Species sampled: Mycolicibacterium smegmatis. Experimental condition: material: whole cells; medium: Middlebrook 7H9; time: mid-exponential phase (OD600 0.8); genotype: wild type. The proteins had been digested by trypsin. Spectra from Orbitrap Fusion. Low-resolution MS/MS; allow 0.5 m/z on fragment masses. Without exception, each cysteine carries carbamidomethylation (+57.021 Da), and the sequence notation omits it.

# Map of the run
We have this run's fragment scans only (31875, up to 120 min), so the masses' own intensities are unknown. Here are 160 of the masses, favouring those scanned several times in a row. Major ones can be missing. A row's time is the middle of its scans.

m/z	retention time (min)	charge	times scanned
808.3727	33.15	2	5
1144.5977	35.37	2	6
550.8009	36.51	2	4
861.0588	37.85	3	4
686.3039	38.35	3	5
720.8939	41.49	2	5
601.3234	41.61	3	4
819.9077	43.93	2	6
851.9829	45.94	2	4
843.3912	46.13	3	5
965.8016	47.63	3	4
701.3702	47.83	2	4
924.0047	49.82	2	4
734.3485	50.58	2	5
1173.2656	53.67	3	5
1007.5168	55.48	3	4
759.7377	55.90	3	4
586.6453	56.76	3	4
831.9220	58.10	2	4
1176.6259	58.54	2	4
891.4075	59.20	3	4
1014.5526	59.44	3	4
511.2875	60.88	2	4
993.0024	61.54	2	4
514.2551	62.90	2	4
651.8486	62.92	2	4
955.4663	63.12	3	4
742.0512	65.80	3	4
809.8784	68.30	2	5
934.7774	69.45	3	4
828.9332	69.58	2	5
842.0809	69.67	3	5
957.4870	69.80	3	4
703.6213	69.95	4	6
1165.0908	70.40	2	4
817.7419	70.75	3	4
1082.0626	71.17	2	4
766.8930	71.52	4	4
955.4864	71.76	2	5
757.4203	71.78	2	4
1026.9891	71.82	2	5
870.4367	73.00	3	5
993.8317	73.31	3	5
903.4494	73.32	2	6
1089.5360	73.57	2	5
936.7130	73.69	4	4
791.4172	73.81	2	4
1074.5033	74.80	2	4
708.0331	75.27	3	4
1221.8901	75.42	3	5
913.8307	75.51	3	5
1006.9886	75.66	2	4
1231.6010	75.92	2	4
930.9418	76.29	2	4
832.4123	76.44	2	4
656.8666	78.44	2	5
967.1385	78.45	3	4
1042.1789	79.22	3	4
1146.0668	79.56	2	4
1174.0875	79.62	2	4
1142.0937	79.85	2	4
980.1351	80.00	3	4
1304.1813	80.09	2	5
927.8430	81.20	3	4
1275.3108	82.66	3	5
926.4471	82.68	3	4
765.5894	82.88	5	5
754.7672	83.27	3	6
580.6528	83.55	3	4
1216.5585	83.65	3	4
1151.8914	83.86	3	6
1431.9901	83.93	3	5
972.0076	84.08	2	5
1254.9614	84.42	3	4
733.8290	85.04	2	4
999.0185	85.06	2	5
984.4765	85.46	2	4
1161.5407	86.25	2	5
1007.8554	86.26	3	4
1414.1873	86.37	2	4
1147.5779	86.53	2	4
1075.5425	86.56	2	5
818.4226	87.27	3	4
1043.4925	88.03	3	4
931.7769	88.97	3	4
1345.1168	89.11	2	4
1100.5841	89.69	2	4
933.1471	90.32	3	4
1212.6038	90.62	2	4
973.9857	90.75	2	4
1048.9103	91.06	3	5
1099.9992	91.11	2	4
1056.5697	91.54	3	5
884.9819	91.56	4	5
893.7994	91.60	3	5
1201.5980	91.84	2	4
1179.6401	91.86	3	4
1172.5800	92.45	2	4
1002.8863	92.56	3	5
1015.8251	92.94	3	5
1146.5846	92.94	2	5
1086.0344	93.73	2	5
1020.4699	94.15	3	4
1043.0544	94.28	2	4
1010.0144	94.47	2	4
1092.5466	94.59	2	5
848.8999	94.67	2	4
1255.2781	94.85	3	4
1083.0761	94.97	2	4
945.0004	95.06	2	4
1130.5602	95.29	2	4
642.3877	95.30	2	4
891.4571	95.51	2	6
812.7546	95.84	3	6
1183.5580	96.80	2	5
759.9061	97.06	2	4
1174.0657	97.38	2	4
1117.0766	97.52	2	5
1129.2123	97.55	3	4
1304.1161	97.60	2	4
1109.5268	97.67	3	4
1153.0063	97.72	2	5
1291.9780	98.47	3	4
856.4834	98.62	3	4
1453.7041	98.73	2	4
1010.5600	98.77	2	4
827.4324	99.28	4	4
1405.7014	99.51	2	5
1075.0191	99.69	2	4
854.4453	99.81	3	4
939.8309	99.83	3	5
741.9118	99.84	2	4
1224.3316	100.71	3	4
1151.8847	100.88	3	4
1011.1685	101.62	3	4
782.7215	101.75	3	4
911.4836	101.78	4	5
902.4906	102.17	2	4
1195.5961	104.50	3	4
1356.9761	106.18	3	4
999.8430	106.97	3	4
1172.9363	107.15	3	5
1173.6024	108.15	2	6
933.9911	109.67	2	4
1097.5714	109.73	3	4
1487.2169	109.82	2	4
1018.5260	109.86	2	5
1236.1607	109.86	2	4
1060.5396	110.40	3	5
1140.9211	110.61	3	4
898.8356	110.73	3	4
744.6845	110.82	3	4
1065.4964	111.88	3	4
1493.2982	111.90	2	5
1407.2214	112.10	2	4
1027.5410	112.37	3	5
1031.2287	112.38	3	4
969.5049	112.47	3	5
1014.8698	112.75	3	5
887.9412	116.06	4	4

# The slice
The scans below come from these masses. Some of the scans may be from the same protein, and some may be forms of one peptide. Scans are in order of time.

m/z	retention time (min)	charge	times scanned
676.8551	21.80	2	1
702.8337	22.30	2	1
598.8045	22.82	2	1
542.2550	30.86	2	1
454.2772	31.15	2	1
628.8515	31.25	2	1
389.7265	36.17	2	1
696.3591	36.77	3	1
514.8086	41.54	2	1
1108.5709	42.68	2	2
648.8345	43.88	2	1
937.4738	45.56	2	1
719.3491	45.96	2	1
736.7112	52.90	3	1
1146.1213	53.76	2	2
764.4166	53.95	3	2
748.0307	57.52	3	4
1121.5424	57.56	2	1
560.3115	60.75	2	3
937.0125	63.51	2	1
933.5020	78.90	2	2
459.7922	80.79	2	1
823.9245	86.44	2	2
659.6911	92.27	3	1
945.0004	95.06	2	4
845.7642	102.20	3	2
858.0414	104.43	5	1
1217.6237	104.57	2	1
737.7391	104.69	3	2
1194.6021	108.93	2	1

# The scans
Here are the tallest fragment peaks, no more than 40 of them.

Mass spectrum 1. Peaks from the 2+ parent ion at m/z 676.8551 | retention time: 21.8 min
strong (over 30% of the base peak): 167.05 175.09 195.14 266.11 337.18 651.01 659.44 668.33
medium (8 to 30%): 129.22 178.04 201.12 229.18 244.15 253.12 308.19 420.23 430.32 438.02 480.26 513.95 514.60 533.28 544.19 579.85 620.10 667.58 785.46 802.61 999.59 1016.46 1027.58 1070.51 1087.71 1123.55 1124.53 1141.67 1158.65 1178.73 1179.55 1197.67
Top candidate: GHAATIENEVRR (almost certain, 99%)
From: Cytochrome P450 51 (MSMEG_5863, A0R4K2)
Identified fragments:
ion	m/z
y(1)	175.09
y(3)	430.32
y(8)	1016.46
y(9)	1087.71
y(10)	1158.65
y(10)^2+	579.85
b(2)	195.14
b(3)	266.11
b(4)	337.18
b(11)	1178.73
y(6)-NH3	785.46
y(8)-NH3	999.59
y(9)-NH3	1070.51
y(10)-NH3	1141.67
b(2)-NH3	178.04
b(5)-H2O	420.23
b(6)-H2O	533.28
a(2)	167.05
p-H2O^2+	668.33
b(11) isotope	1179.55

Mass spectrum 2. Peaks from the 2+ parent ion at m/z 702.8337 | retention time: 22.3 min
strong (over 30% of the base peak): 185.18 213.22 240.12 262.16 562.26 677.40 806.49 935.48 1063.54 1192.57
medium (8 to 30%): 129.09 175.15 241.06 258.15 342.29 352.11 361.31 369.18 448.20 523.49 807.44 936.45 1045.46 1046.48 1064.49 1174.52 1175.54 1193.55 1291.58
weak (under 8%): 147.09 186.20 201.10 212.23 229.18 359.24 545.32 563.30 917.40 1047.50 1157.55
Top candidate: IVEQEEDNSVSR (almost certain, 99%)
From: Acetolactate synthase small subunit (ilvH, A0QUX7)
Identified fragments:
ion	m/z
y(1)	175.15
y(2)	262.16
y(3)	361.31
y(4)	448.20
y(5)	562.26
y(6)	677.40
y(7)	806.49
y(8)	935.48
y(9)	1063.54
y(10)	1192.57
y(11)	1291.58
b(2)	213.22
b(3)	342.29
y(5)-NH3	545.32
y(8)-H2O	917.40
y(9)-H2O	1045.46
y(9)-NH3	1046.48
y(9)-H2O^2+	523.49
y(10)-H2O	1174.52
a(2)	185.18
y(5) isotope	563.30
y(7) isotope	807.44
y(8) isotope	936.45
y(9)-NH3 isotope	1047.50
y(9) isotope	1064.49
y(10) isotope	1193.55

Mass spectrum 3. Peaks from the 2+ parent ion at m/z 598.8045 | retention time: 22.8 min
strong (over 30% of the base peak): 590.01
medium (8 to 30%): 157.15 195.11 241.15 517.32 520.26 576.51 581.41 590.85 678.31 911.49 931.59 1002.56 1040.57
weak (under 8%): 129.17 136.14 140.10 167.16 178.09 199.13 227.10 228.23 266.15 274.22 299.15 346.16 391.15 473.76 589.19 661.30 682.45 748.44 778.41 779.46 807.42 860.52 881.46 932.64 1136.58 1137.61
Compared with scan 1, this peptide measures about 156.10 Da lighter. Shared peaks include that scan's b(2) and b(3). Shifted by that mass: scan 1's y(3) to 274.22 (y(2) here), y(8) to 860.52 (y(7) here), y(9) to 931.59 (y(8) here), y(10) to 1002.56 (y(9) here).
Top candidate: GHAATIENEVR (almost certain, 99%)
From: Cytochrome P450 51 (MSMEG_5863, A0R4K2)
Identified fragments:
ion	m/z
y(2)	274.22
y(4)	517.32
y(7)	860.52
y(8)	931.59
y(9)	1002.56
b(2)	195.11
b(3)	266.15
y(1)-H2O	157.15
b(2)-NH3	178.09
a(2)	167.16
p-H2O^2+	590.01
y(8) isotope	932.64

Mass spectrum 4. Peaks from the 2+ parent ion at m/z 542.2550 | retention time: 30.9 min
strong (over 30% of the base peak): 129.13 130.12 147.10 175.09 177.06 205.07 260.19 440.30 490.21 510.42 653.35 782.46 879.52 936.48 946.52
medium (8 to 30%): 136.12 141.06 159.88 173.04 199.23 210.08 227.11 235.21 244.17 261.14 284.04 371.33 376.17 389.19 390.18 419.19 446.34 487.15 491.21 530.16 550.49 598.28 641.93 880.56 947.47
Top candidate: M(ox)GPEYTELK (almost certain, 99%)
From: Lipoyl synthase (lipA, A0R075)
Identified fragments:
ion	m/z
y(1)	147.10
y(2)	260.19
y(3)	389.19
y(4)	490.21
y(5)	653.35
y(6)	782.46
y(7)	879.52
y(7)^2+	440.30
y(8)	936.48
b(2)	205.07
y(1)-H2O	129.13
b(3)-H2O	284.04
a(2)	177.06
imm Y	136.12
y(4) isotope	491.21
y(7) isotope	880.56

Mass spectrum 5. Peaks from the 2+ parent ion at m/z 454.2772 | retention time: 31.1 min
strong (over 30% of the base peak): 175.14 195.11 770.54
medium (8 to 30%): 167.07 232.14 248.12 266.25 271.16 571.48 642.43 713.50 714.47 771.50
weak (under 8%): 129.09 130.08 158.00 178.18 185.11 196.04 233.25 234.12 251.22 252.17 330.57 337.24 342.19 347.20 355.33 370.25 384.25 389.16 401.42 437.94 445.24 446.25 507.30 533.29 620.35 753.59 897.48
Top candidate: HGAAGLLLR (almost certain, 99%)
From: Mutator protein MutT3 (MutT/nudix family) (mutT3, I7FED3)
Identified fragments:
ion	m/z
y(1)	175.14
y(3)	401.42
y(5)	571.48
y(6)	642.43
y(7)	713.50
y(8)	770.54
b(2)	195.11
b(3)	266.25
b(4)	337.24
b(6)	507.30
b(7)	620.35
y(2)-NH3	271.16
y(3)-NH3	384.25
b(3)-H2O	248.12
a(2)	167.07
y(7) isotope	714.47
y(8) isotope	771.50

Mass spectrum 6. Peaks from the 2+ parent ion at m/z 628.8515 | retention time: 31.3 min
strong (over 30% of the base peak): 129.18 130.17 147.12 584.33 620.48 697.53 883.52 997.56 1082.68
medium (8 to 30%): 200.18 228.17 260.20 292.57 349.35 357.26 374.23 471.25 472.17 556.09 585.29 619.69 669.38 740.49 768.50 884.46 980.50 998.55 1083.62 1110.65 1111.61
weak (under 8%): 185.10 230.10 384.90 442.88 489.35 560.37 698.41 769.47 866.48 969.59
Top candidate: RANEILADNLK (almost certain, 99%)
From: Phosphoglucomutase, alpha-D-glucose phosphate-specific (pgm, A0QUA6)
Identified fragments:
ion	m/z
y(1)	147.12
y(2)	260.20
y(3)	374.23
y(4)	489.35
y(5)	560.37
b(2)	228.17
b(4)	471.25
b(5)	584.33
b(6)	697.53
b(6)^2+	349.35
b(7)	768.50
b(8)	883.52
b(9)	997.56
b(10)	1110.65
b(10)^2+	556.09
y(3)-NH3	357.26
b(8)-NH3	866.48
b(9)-NH3	980.50
a(1)	129.18
a(2)	200.18
a(6)	669.38
a(7)	740.49
a(9)	969.59
p-H2O^2+	619.69
b(4) isotope	472.17
b(5) isotope	585.29
b(6) isotope	698.41
b(8) isotope	884.46
b(9) isotope	998.55
b(10) isotope	1111.61

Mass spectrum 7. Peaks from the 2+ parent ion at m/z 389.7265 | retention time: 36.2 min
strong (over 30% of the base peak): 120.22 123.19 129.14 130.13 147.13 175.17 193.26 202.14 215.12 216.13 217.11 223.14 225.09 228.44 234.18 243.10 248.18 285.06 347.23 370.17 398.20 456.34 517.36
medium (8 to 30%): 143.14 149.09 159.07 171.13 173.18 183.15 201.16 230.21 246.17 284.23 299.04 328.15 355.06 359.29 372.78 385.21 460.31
Top candidate: NFGLVTK (almost certain, 98%)
From: Lipoyl synthase (lipA, A0R075)
Identified fragments:
ion	m/z
y(1)	147.13
y(2)	248.18
y(3)	347.23
y(4)	460.31
y(5)	517.36
y(1)-H2O	129.14
y(2)-H2O	230.21
a(2)	234.18
imm F	120.22

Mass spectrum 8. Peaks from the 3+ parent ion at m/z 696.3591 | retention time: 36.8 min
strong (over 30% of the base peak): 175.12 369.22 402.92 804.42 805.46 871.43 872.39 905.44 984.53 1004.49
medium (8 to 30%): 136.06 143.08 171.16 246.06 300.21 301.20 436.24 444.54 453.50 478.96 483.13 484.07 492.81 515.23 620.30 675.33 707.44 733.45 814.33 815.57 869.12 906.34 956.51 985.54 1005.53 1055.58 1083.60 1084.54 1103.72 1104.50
Top candidate: GREGDLADGIVVTPSHNPPR (almost certain, 99%)
From: Phosphoglucomutase, alpha-D-glucose phosphate-specific (pgm, A0QUA6)
Identified fragments:
ion	m/z
y(1)	175.12
y(3)	369.22
y(4)	483.13
y(5)	620.30
y(6)	707.44
y(7)	804.42
y(7)^2+	402.92
y(8)	905.44
y(8)^2+	453.50
y(9)	1004.49
y(10)	1103.72
b(5)	515.23
b(8)	814.33
b(9)	871.43
b(9)^2+	436.24
b(10)	984.53
b(10)^2+	492.81
b(11)	1083.60
y(7) isotope	805.46
b(9) isotope	872.39
y(8) isotope	906.34
b(10) isotope	985.54
y(9) isotope	1005.53
b(11) isotope	1084.54

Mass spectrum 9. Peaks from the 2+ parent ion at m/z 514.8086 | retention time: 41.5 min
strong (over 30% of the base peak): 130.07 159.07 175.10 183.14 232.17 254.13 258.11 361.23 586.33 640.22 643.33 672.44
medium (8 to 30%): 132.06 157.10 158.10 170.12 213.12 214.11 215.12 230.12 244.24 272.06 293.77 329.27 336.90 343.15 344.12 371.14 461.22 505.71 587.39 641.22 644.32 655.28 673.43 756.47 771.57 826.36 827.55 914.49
Top candidate: SAVVPLTSVR (almost certain, 99%)
From: Rhamnose catabolism operon transcriptional regulator (MSMEG_0592, A0QQ15)
Identified fragments:
ion	m/z
y(1)	175.10
y(3)	361.23
y(6)	672.44
y(6)^2+	336.90
y(7)	771.57
b(2)	159.07
b(3)	258.11
y(1)-H2O	157.10
y(3)-H2O	343.15
a(3)	230.12
a(4)	329.27
p-H2O^2+	505.71
y(6) isotope	673.43

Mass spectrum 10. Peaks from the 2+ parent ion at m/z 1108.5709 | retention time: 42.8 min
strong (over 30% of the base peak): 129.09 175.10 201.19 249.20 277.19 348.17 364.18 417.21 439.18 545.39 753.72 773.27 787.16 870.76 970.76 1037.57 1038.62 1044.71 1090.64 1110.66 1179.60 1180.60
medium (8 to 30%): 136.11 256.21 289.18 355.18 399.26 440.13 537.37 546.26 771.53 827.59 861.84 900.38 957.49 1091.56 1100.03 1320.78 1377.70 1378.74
Top candidate: IYAESFKGPEHLAEVQQAAK (almost certain, 99%)
From: Phosphoglucomutase, alpha-D-glucose phosphate-specific (pgm, A0QUA6)
Identified fragments:
ion	m/z
y(3)	289.18
y(4)	417.21
y(5)	545.39
y(7)	773.27
y(9)	957.49
y(12)	1320.78
y(13)	1377.70
y(14)^2+	753.72
y(16)^2+	870.76
y(18)^2+	970.76
b(2)	277.19
b(3)	348.17
b(14)^2+	787.16
b(16)^2+	900.38
y(1)-H2O	129.09
y(4)-H2O	399.26
a(2)	249.20
p-H2O^2+	1100.03
imm Y	136.11
y(13) isotope	1378.74

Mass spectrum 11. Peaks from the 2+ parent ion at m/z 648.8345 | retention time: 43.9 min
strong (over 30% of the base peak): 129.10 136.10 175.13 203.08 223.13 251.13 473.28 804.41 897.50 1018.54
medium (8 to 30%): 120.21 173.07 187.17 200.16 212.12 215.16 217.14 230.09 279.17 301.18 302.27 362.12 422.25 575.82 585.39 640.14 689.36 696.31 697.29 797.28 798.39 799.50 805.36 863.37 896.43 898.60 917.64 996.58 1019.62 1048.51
Top candidate: FMTLDTDGKIR (almost certain, 99%)
From: Phosphoglucomutase, alpha-D-glucose phosphate-specific (pgm, A0QUA6)
Identified fragments:
ion	m/z
y(1)	175.13
y(4)	473.28
y(6)	689.36
y(7)	804.41
y(8)	917.64
y(9)	1018.54
b(2)	279.17
b(3)-H2O	362.12
b(8)-H2O	863.37
a(2)	251.13
p-H2O^2+	640.14
y(7) isotope	805.36
y(9) isotope	1019.62

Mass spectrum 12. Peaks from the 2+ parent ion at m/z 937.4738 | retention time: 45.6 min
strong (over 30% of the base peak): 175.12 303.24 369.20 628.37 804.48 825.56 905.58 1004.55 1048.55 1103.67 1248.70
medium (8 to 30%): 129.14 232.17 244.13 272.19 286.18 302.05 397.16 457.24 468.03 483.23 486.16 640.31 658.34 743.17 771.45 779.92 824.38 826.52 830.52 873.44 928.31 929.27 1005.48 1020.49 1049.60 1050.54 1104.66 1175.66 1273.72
Compared with scan 8, the neutral mass is about 213.12 Da lighter. The peaks in common include that scan's y(1), y(3), y(4), y(7), y(8), y(9) and y(10). Moved by the same mass: that scan's b(5) to 302.05 (b(3) here), b(9) to 658.34 (b(7) here), b(10) to 771.45 (b(8) here).
Top candidate: EGDLADGIVVTPSHNPPR (almost certain, 99%)
From: Phosphoglucomutase, alpha-D-glucose phosphate-specific (pgm, A0QUA6)
Identified fragments:
ion	m/z
y(1)	175.12
y(2)	272.19
y(3)	369.20
y(4)	483.23
y(7)	804.48
y(8)	905.58
y(9)	1004.55
y(10)	1103.67
y(12)	1273.72
y(17)^2+	873.44
b(3)	302.05
b(5)	486.16
b(7)	658.34
b(8)	771.45
b(4)-H2O	397.16
b(5)-H2O	468.03
b(7)-H2O	640.31
p-H2O^2+	928.31
y(9) isotope	1005.48
y(10) isotope	1104.66

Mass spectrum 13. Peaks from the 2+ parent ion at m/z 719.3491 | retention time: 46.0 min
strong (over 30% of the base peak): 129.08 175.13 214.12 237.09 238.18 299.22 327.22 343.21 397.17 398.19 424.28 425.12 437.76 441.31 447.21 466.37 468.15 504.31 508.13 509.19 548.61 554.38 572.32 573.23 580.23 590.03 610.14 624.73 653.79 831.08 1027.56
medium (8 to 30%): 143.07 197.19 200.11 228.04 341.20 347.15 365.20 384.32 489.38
Top candidate: AVGAQYWGPGEFR (about even, 45%)
From: Sugar transport protein (MSMEG_3536, A0QY51), if the peptide is right
Identified fragments:
ion	m/z
y(1)	175.13
y(4)	508.13
b(3)	228.04
b(4)	299.22
b(6)-H2O	572.32
a(2)	143.07
a(3)	200.11

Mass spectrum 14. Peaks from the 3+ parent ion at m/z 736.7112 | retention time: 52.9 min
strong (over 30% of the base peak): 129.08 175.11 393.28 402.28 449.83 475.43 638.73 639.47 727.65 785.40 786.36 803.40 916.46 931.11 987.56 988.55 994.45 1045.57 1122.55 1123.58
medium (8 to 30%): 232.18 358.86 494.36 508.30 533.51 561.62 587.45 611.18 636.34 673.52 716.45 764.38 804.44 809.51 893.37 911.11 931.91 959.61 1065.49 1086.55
Top candidate: RGFNIQSLAVGATEQKDMSR (almost certain, 99%)
From: Acetolactate synthase small subunit (ilvH, A0QUX7)
Identified fragments:
ion	m/z
y(1)	175.11
y(3)	393.28
y(4)	508.30
y(5)	636.34
y(6)	764.38
y(7)	893.37
y(8)	994.45
y(9)	1065.49
y(9)^2+	533.51
y(10)	1122.55
b(6)	716.45
b(6)^2+	358.86
b(7)	803.40
b(7)^2+	402.28
b(8)	916.46
b(9)	987.56
b(9)^2+	494.36
b(10)	1086.55
b(7)-H2O	785.40
a(1)	129.08
a(9)	959.61
b(7) isotope	804.44
b(9) isotope	988.55
y(10) isotope	1123.58

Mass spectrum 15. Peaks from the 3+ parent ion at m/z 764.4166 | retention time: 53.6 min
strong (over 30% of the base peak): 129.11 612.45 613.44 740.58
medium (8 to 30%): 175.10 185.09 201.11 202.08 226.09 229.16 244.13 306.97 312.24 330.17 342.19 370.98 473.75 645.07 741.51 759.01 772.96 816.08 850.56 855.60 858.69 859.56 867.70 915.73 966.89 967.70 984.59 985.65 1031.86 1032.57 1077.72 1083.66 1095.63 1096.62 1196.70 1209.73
Top candidate: SNGTPTHTLSVLVEDKPGVLAR (almost certain, 99%)
From: Acetolactate synthase small subunit (ilvH, A0QUX7)
Identified fragments:
ion	m/z
y(1)	175.10
y(6)	612.45
y(6)^2+	306.97
y(7)	740.58
y(7)^2+	370.98
y(8)	855.60
y(9)	984.59
y(10)	1083.66
y(11)	1196.70
y(16)^2+	867.70
b(2)	202.08
b(11)	1095.63
y(16)-H2O^2+	858.69
b(2)-NH3	185.09
b(4)-H2O	342.19
y(2)-NH3 or b(5)^2+	229.16
y(18)^3+ or b(19)^3+	645.07
y(18)^2+ or b(19)^2+	966.89
y(6) isotope	613.44
y(7) isotope	741.51
y(9) isotope	985.65

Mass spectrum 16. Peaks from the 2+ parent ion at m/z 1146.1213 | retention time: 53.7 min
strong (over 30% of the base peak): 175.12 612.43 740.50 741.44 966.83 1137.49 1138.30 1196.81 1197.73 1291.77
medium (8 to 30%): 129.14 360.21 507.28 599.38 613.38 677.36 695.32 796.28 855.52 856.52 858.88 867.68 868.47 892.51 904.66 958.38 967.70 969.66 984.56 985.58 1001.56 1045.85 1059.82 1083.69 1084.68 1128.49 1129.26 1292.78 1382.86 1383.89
The same neutral mass as scan 15, in a different charge state and at about the same time. The peaks in common include that scan's y(1), y(6), y(7), y(8), y(9), y(10), y(11) and y(16)^2+.
Top candidate: SNGTPTHTLSVLVEDKPGVLAR (almost certain, 99%)
From: Acetolactate synthase small subunit (ilvH, A0QUX7)
Identified fragments:
ion	m/z
y(1)	175.12
y(6)	612.43
y(7)	740.50
y(8)	855.52
y(9)	984.56
y(10)	1083.69
y(11)	1196.81
y(13)	1382.86
y(16)^2+	867.68
y(18)^2+	966.83
y(20)^2+	1045.85
b(4)	360.21
b(7)	695.32
b(8)	796.28
b(7)-H2O	677.36
b(9)-NH3	892.51
p-H2O^2+	1137.49
y(6) isotope	613.38
y(7) isotope	741.44
y(9) isotope	985.58
y(10) isotope	1084.68
y(11) isotope	1197.73
y(13) isotope	1383.89

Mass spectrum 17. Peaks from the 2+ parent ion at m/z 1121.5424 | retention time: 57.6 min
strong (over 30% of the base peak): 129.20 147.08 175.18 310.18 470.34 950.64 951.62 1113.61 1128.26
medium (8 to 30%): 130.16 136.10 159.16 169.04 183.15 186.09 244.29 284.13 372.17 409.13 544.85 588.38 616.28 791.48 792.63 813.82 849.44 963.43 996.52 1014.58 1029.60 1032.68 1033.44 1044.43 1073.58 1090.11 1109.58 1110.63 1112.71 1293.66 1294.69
Top candidate: VTTENAWFAARPSGTEDVYK (highly likely, 90%)
From: Phosphoglucomutase, alpha-D-glucose phosphate-specific (pgm, A0QUA6)
Identified fragments:
ion	m/z
y(1)	147.08
y(2)	310.18
y(3)	409.13
y(12)	1293.66
y(14)^2+	813.82
y(15)^2+	849.44
b(6)	616.28
y(1)-H2O	129.20
b(2)-H2O	183.15
b(3)-H2O	284.13
b(10)-H2O	1073.58
a(6)	588.38
p-H2O^2+	1112.71
imm Y	136.10
imm W	159.16
y(12) isotope	1294.69

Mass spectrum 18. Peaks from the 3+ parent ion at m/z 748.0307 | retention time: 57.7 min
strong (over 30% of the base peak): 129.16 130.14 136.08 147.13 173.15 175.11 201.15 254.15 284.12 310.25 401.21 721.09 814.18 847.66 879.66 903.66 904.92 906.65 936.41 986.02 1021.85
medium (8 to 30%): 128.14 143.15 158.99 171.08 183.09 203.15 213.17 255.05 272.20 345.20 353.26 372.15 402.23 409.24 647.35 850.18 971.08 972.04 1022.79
The same neutral mass as scan 17, at another charge and at about the same time. The peaks in common include scan 17's y(1), y(2), y(3) and y(14)^2+.
Top candidate: VTTENAWFAARPSGTEDVYK (highly likely, 90%)
From: Phosphoglucomutase, alpha-D-glucose phosphate-specific (pgm, A0QUA6)
Identified fragments:
ion	m/z
y(1)	147.13
y(2)	310.25
y(3)	409.24
y(12)^2+	647.35
y(13)^2+	721.09
y(14)^2+	814.18
y(16)^2+	906.65
y(17)^2+	971.08
y(18)^2+	1021.85
b(2)	201.15
y(1)-H2O	129.16
b(2)-H2O	183.09
a(2)	173.15
imm Y	136.08
imm W	158.99

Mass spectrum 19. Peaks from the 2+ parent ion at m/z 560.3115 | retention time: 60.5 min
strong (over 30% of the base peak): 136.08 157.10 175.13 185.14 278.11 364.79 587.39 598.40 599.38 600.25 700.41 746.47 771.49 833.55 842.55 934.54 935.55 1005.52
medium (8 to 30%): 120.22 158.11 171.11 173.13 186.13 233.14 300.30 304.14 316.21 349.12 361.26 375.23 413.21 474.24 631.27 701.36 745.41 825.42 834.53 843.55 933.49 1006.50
Top candidate: YNAALLLADR (almost certain, 99%)
From: Aldehyde Dehydrogenase (MSMEI_6692, I7FVX0)
Identified fragments:
ion	m/z
y(1)	175.13
y(3)	361.26
y(4)	474.24
y(5)	587.39
y(6)	700.41
y(7)	771.49
y(8)	842.55
b(2)	278.11
b(3)	349.12
y(1)-H2O	157.10
y(8)-NH3	825.42
y(6) isotope	701.36
y(8) isotope	843.55

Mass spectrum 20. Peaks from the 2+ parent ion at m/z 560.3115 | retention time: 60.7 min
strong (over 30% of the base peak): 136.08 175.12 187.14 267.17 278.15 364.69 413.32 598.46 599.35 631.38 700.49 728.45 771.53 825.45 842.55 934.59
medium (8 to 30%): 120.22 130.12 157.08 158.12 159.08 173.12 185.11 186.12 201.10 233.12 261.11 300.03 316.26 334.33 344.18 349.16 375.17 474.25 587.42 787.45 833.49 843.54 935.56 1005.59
The same precursor as scan 19 and at about the same time. The peaks in common include that scan's b(2), b(3), y(1), y(4), y(5), y(6), y(7) and y(8).
Top candidate: YNAALLLADR (almost certain, 99%)
From: Aldehyde Dehydrogenase (MSMEI_6692, I7FVX0)
Identified fragments:
ion	m/z
y(1)	175.12
y(4)	474.25
y(5)	587.42
y(6)	700.49
y(7)	771.53
y(8)	842.55
b(2)	278.15
b(3)	349.16
y(1)-H2O	157.08
y(3)-NH3	344.18
b(2)-NH3	261.11
y(8) isotope	843.54

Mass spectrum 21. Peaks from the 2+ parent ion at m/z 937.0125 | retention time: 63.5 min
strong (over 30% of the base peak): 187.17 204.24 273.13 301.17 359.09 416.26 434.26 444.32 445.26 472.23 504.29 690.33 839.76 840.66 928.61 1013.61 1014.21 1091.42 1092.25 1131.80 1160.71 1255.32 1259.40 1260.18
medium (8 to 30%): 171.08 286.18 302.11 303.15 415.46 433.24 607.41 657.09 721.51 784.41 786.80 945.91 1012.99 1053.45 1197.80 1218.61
Top candidate: GLINTVHHLVEVEEVGK (more likely than not, 75%)
From: Large ribosomal subunit protein uL30 (rpmD, A0QSG7), if the peptide is right
Identified fragments:
ion	m/z
y(2)	204.24
y(3)	303.15
b(2)	171.08
b(11)^2+	607.41
b(12)^2+	657.09
b(13)^2+	721.51
y(3)-NH3	286.18

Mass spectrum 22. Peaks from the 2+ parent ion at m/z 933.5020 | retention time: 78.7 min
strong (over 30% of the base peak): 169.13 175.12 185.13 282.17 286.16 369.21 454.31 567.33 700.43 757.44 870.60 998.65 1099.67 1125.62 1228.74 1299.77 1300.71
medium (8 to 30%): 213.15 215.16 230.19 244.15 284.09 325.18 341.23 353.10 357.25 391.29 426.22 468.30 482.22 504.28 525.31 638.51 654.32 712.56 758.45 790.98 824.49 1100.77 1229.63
Top candidate: IGDPALAETQLGPVISER (almost certain, 99%)
From: Aldehyde Dehydrogenase (MSMEI_6692, I7FVX0)
Identified fragments:
ion	m/z
y(1)	175.12
y(3)	391.29
y(4)	504.28
y(6)	700.43
y(7)	757.44
y(8)	870.60
y(9)	998.65
y(10)	1099.67
y(11)	1228.74
y(12)	1299.77
y(15)^2+	790.98
b(3)	286.16
b(5)	454.31
b(6)	567.33
b(7)	638.51
a(5)	426.22
y(7) isotope	758.45
y(10) isotope	1100.77
y(11) isotope	1229.63
y(12) isotope	1300.71

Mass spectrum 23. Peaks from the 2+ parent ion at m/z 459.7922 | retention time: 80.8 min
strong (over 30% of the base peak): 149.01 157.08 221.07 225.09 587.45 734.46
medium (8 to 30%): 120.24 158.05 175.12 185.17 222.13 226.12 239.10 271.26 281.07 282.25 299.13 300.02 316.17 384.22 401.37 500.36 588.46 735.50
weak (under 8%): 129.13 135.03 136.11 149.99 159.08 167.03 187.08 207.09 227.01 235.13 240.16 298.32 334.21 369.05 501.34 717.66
Top candidate: AIFSVLLR (almost certain, 99%)
From: Cytochrome P450 51 (MSMEG_5863, A0R4K2)
Identified fragments:
ion	m/z
y(1)	175.12
y(3)	401.37
y(4)	500.36
y(5)	587.45
y(6)	734.46
b(2)	185.17
y(2)-NH3	271.26
y(3)-NH3	384.22
b(2)-H2O	167.03
a(2) or y(1)-H2O	157.08
imm F	120.24
y(5) isotope	588.46
y(6) isotope	735.50

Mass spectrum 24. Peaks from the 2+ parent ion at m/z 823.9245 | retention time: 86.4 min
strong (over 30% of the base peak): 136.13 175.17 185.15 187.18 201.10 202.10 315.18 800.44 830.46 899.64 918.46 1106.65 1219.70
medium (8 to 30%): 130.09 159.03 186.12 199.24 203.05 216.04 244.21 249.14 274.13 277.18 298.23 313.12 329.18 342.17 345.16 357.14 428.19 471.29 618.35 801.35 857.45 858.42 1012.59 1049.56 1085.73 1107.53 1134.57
Top candidate: SNLILGMGETIDEVR (almost certain, 99%)
From: Lipoyl synthase (lipA, A0R075)
Identified fragments:
ion	m/z
y(1)	175.17
y(2)	274.13
y(8)	918.46
y(9)	1049.56
y(10)	1106.65
y(11)	1219.70
b(2)	202.10
b(3)	315.18
b(4)	428.19
b(2)-NH3	185.15
b(3)-NH3	298.23
y(10) isotope	1107.53

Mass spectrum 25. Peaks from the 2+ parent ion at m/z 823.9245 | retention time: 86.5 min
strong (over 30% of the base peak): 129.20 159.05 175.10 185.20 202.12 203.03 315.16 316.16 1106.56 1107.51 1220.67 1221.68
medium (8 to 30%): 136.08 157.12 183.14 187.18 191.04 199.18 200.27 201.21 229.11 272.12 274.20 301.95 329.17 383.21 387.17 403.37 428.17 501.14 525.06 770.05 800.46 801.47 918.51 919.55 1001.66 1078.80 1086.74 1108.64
Same precursor as scan 24 and at about the same time. The peaks in common include scan 24's b(2), b(3), b(4), y(1), y(2), y(8) and y(10).
Top candidate: SNLILGMGETIDEVR (almost certain, 99%)
From: Lipoyl synthase (lipA, A0R075)
Identified fragments:
ion	m/z
y(1)	175.10
y(2)	274.20
y(3)	403.37
y(8)	918.51
y(10)	1106.56
b(2)	202.12
b(3)	315.16
b(4)	428.17
y(1)-H2O	157.12

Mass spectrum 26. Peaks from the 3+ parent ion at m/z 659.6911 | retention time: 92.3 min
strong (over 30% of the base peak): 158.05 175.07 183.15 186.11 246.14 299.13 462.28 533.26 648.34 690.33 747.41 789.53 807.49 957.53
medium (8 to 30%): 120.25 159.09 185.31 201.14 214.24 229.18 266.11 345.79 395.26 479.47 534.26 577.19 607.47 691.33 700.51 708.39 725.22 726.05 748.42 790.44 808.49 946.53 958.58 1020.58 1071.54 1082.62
Top candidate: HQIDLTVVNPLVDATWR (almost certain, 99%)
From: Phosphoglucomutase, alpha-D-glucose phosphate-specific (pgm, A0QUA6)
Identified fragments:
ion	m/z
y(1)	175.07
y(3)	462.28
y(4)	533.26
y(5)	648.34
y(6)	747.41
y(8)	957.53
y(8)^2+	479.47
y(9)	1071.54
b(2)	266.11
b(6)	708.39
b(7)	807.49
b(9)	1020.58
b(6)-H2O	690.33
b(7)-H2O	789.53
imm W	159.09
y(6) isotope	748.42
b(7) isotope	808.49
y(8) isotope	958.58

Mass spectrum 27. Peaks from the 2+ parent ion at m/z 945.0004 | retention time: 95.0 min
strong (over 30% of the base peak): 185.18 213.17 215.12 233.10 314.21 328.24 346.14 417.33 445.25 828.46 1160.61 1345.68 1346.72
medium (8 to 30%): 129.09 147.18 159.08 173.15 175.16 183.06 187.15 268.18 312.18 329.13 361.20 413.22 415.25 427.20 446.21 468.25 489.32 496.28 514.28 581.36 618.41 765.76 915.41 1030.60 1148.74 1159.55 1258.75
Top candidate: MTIVVSVEDSPLEQITK (almost certain, 99%)
From: Acetolactate synthase small subunit (ilvH, A0QUX7)
Identified fragments:
ion	m/z
y(1)	147.18
y(3)	361.20
y(4)	489.32
y(5)	618.41
y(7)	828.46
y(8)	915.41
y(9)	1030.60
y(10)	1159.55
y(11)	1258.75
y(12)	1345.68
b(2)	233.10
b(3)	346.14
b(4)	445.25
y(1)-H2O	129.09
b(2)-H2O	215.12
b(3)-H2O	328.24
b(4)-H2O	427.20
a(4)	417.33
b(4) isotope	446.21

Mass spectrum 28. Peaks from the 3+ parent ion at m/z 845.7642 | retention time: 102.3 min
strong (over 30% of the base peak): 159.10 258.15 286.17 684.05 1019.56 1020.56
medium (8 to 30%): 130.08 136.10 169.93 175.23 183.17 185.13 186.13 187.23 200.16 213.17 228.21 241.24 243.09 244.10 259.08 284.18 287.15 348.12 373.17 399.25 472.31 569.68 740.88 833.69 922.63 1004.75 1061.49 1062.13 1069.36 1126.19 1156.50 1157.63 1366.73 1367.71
Top candidate: WVLEDQVADLPLHPGFAASWQR (highly likely, 90%)
From: Mutator protein MutT3 (MutT/nudix family) (mutT3, I7FED3)
Identified fragments:
ion	m/z
y(1)	175.23
y(8)	922.63
y(9)	1019.56
y(10)	1156.50
y(12)	1366.73
y(12)^2+	684.05
y(13)^2+	740.88
y(15)^2+	833.69
y(18)^2+	1004.75
y(19)^2+	1069.36
b(2)	286.17
b(3)	399.25
b(3)^2+	200.16
y(3)-NH3	472.31
a(2)	258.15
imm W	159.10
y(9) isotope	1020.56
y(10) isotope	1157.63
y(12) isotope	1367.71

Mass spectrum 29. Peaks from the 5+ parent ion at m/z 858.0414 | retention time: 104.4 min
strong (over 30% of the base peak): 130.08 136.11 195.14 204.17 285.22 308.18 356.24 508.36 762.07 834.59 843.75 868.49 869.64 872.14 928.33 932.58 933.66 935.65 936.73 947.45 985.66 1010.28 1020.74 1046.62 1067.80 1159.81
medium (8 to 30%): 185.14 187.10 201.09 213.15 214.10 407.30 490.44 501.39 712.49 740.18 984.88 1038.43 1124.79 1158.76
Top candidate: HGIVTPDGGLLNPNHYLAVAIDYLYTHRPDWPQSTAVGK (highly likely, 90%)
From: Phosphoglucomutase, alpha-D-glucose phosphate-specific (pgm, A0QUA6)
Identified fragments:
ion	m/z
y(2)	204.17
y(13)^2+	740.18
y(15)^2+	872.14
y(17)^2+	1010.28
y(18)^2+	1067.80
y(20)^2+	1159.81
y(27)^3+	1038.43
b(2)	195.14
b(3)	308.18
b(4)	407.30
b(5)	508.36
b(10)	947.45
b(15)^2+	762.07
b(16)^2+	843.75
b(18)^2+	935.65
b(19)^2+	984.88
b(20)^2+	1020.74
y(2)-NH3	187.10
y(3)-H2O	285.22
y(4)-H2O	356.24
b(5)-H2O	490.44
imm Y	136.11

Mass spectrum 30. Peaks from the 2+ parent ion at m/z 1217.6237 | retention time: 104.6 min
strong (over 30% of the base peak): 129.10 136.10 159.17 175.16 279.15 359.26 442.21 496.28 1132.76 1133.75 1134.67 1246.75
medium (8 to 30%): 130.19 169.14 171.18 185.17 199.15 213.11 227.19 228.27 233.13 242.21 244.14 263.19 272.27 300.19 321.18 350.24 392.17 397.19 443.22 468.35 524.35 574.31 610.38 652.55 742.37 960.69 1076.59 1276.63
Top candidate: YDYLDAYVADLPNVVNLHAIR (highly likely, 90%)
From: Phosphoglucomutase, alpha-D-glucose phosphate-specific (pgm, A0QUA6)
Identified fragments:
ion	m/z
y(1)	175.16
y(3)	359.26
y(4)	496.28
y(10)	1132.76
b(2)	279.15
b(3)	442.21

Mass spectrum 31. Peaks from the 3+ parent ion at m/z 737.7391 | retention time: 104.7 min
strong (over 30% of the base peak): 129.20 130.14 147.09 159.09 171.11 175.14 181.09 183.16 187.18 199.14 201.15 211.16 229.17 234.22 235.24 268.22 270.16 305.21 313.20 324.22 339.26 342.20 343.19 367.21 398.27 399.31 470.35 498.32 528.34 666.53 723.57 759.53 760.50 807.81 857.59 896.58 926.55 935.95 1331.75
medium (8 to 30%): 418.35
Top candidate: MPLGVVGILSSFNHPLMIASK (almost certain, 99%)
From: Aldehyde Dehydrogenase (MSMEI_6692, I7FVX0)
Identified fragments:
ion	m/z
y(1)	147.09
y(2)	234.22
y(3)	305.21
y(4)	418.35
y(7)	759.53
y(8)	896.58
y(12)	1331.75
y(12)^2+	666.53
y(15)^2+	807.81
y(16)^2+	857.59
y(18)^2+	935.95
b(2)	229.17
b(3)	342.20
b(4)	399.31
b(5)	498.32
y(1)-H2O	129.20
b(2)-H2O	211.16
b(3)-H2O	324.22
a(2)	201.15
y(7) isotope	760.50

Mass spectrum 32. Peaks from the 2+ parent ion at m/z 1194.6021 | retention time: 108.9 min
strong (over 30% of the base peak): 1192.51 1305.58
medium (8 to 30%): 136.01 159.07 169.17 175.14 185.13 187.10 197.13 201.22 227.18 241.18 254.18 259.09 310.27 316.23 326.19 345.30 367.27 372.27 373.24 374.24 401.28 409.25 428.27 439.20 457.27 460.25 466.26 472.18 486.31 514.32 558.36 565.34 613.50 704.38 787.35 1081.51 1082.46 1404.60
Top candidate: EEIFGPVLVVIPFEDEDDAVR (highly likely, 90%)
From: Aldehyde Dehydrogenase (MSMEI_6692, I7FVX0)
Identified fragments:
ion	m/z
y(1)	175.14
y(3)	345.30
y(4)	460.25
y(6)	704.38
y(10)	1192.51
y(11)	1305.58
y(12)	1404.60
b(2)	259.09
b(3)	372.27
b(2)-H2O	241.18
b(5)-H2O or y(5)-NH3	558.36

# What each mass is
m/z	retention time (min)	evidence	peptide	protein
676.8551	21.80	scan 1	GHAATIENEVRR	Cytochrome P450 51 (A0R4K2)
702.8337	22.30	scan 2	IVEQEEDNSVSR	ilvH
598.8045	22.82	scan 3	GHAATIENEVR	Cytochrome P450 51 (A0R4K2)
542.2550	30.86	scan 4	M(ox)GPEYTELK	lipA
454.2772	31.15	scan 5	HGAAGLLLR	mutT3
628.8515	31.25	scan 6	RANEILADNLK	pgm
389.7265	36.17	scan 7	NFGLVTK	lipA
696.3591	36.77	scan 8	GREGDLADGIVVTPSHNPPR	pgm
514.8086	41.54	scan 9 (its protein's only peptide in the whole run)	SAVVPLTSVR	Rhamnose catabolism operon transcriptional regulator (A0QQ15) (rests on one peptide)
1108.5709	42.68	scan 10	IYAESFKGPEHLAEVQQAAK	pgm
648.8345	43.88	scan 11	FMTLDTDGKIR	pgm
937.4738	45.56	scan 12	EGDLADGIVVTPSHNPPR	pgm
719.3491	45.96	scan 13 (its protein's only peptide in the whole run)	AVGAQYWGPGEFR (only a guess)	Sugar transport protein (A0QY51), if the peptide is right (rests on one peptide)
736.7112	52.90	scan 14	RGFNIQSLAVGATEQKDMSR	ilvH
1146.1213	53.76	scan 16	SNGTPTHTLSVLVEDKPGVLAR	ilvH
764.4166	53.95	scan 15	SNGTPTHTLSVLVEDKPGVLAR	ilvH
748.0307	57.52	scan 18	VTTENAWFAARPSGTEDVYK	pgm
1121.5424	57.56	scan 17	VTTENAWFAARPSGTEDVYK	pgm
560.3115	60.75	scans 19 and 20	YNAALLLADR	Aldehyde Dehydrogenase (I7FVX0)
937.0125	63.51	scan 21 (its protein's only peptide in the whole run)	GLINTVHHLVEVEEVGK (uncertain)	rpmD, if the peptide is right (rests on one peptide)
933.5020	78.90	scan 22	IGDPALAETQLGPVISER	Aldehyde Dehydrogenase (I7FVX0)
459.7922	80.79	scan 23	AIFSVLLR	Cytochrome P450 51 (A0R4K2)
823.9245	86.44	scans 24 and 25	SNLILGMGETIDEVR	lipA
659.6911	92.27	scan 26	HQIDLTVVNPLVDATWR	pgm
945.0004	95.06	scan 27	MTIVVSVEDSPLEQITK	ilvH
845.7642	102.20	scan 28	WVLEDQVADLPLHPGFAASWQR	mutT3
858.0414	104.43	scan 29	HGIVTPDGGLLNPNHYLAVAIDYLYTHRPDWPQSTAVGK	pgm
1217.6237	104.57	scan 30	YDYLDAYVADLPNVVNLHAIR	pgm
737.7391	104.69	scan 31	MPLGVVGILSSFNHPLMIASK	Aldehyde Dehydrogenase (I7FVX0)
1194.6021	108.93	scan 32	EEIFGPVLVVIPFEDEDDAVR	Aldehyde Dehydrogenase (I7FVX0)

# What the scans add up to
- Scans 1, 3 and 23: 3 peptides of Cytochrome P450 51 (MSMEG_5863, A0R4K2). These scans cover residues 113-124 and 407-414 of its 451 residues.
- Scans 2, 14, 15, 16 and 27: 4 peptides of Acetolactate synthase small subunit (ilvH, A0QUX7). These scans cover residues 2-23, 31-67 and 78-89 of its 170 residues.
- Scans 4, 7, 24 and 25: 3 peptides of Lipoyl synthase (lipA, A0R075). These scans cover residues 35-43 and 209-230 of its 314 residues.
- Scans 5 and 28: 2 peptides of Mutator protein MutT3 (MutT/nudix family) (mutT3, I7FED3). These scans cover residues 21-29 and 131-152 of its 167 residues.
- Scans 6, 8, 10, 11, 12, 17, 18, 26, 29 and 30: 9 peptides of Phosphoglucomutase, alpha-D-glucose phosphate-specific (pgm, A0QUA6). These scans cover residues 133-152, 177-187, 204-224, 250-277, 309-347 and 497-536 of its 544 residues.
- Scans 19, 20, 22, 31 and 32: 4 peptides of Aldehyde Dehydrogenase (MSMEI_6692, I7FVX0). These scans cover residues 117-126, 143-163, 316-333 and 386-406 of its 500 residues.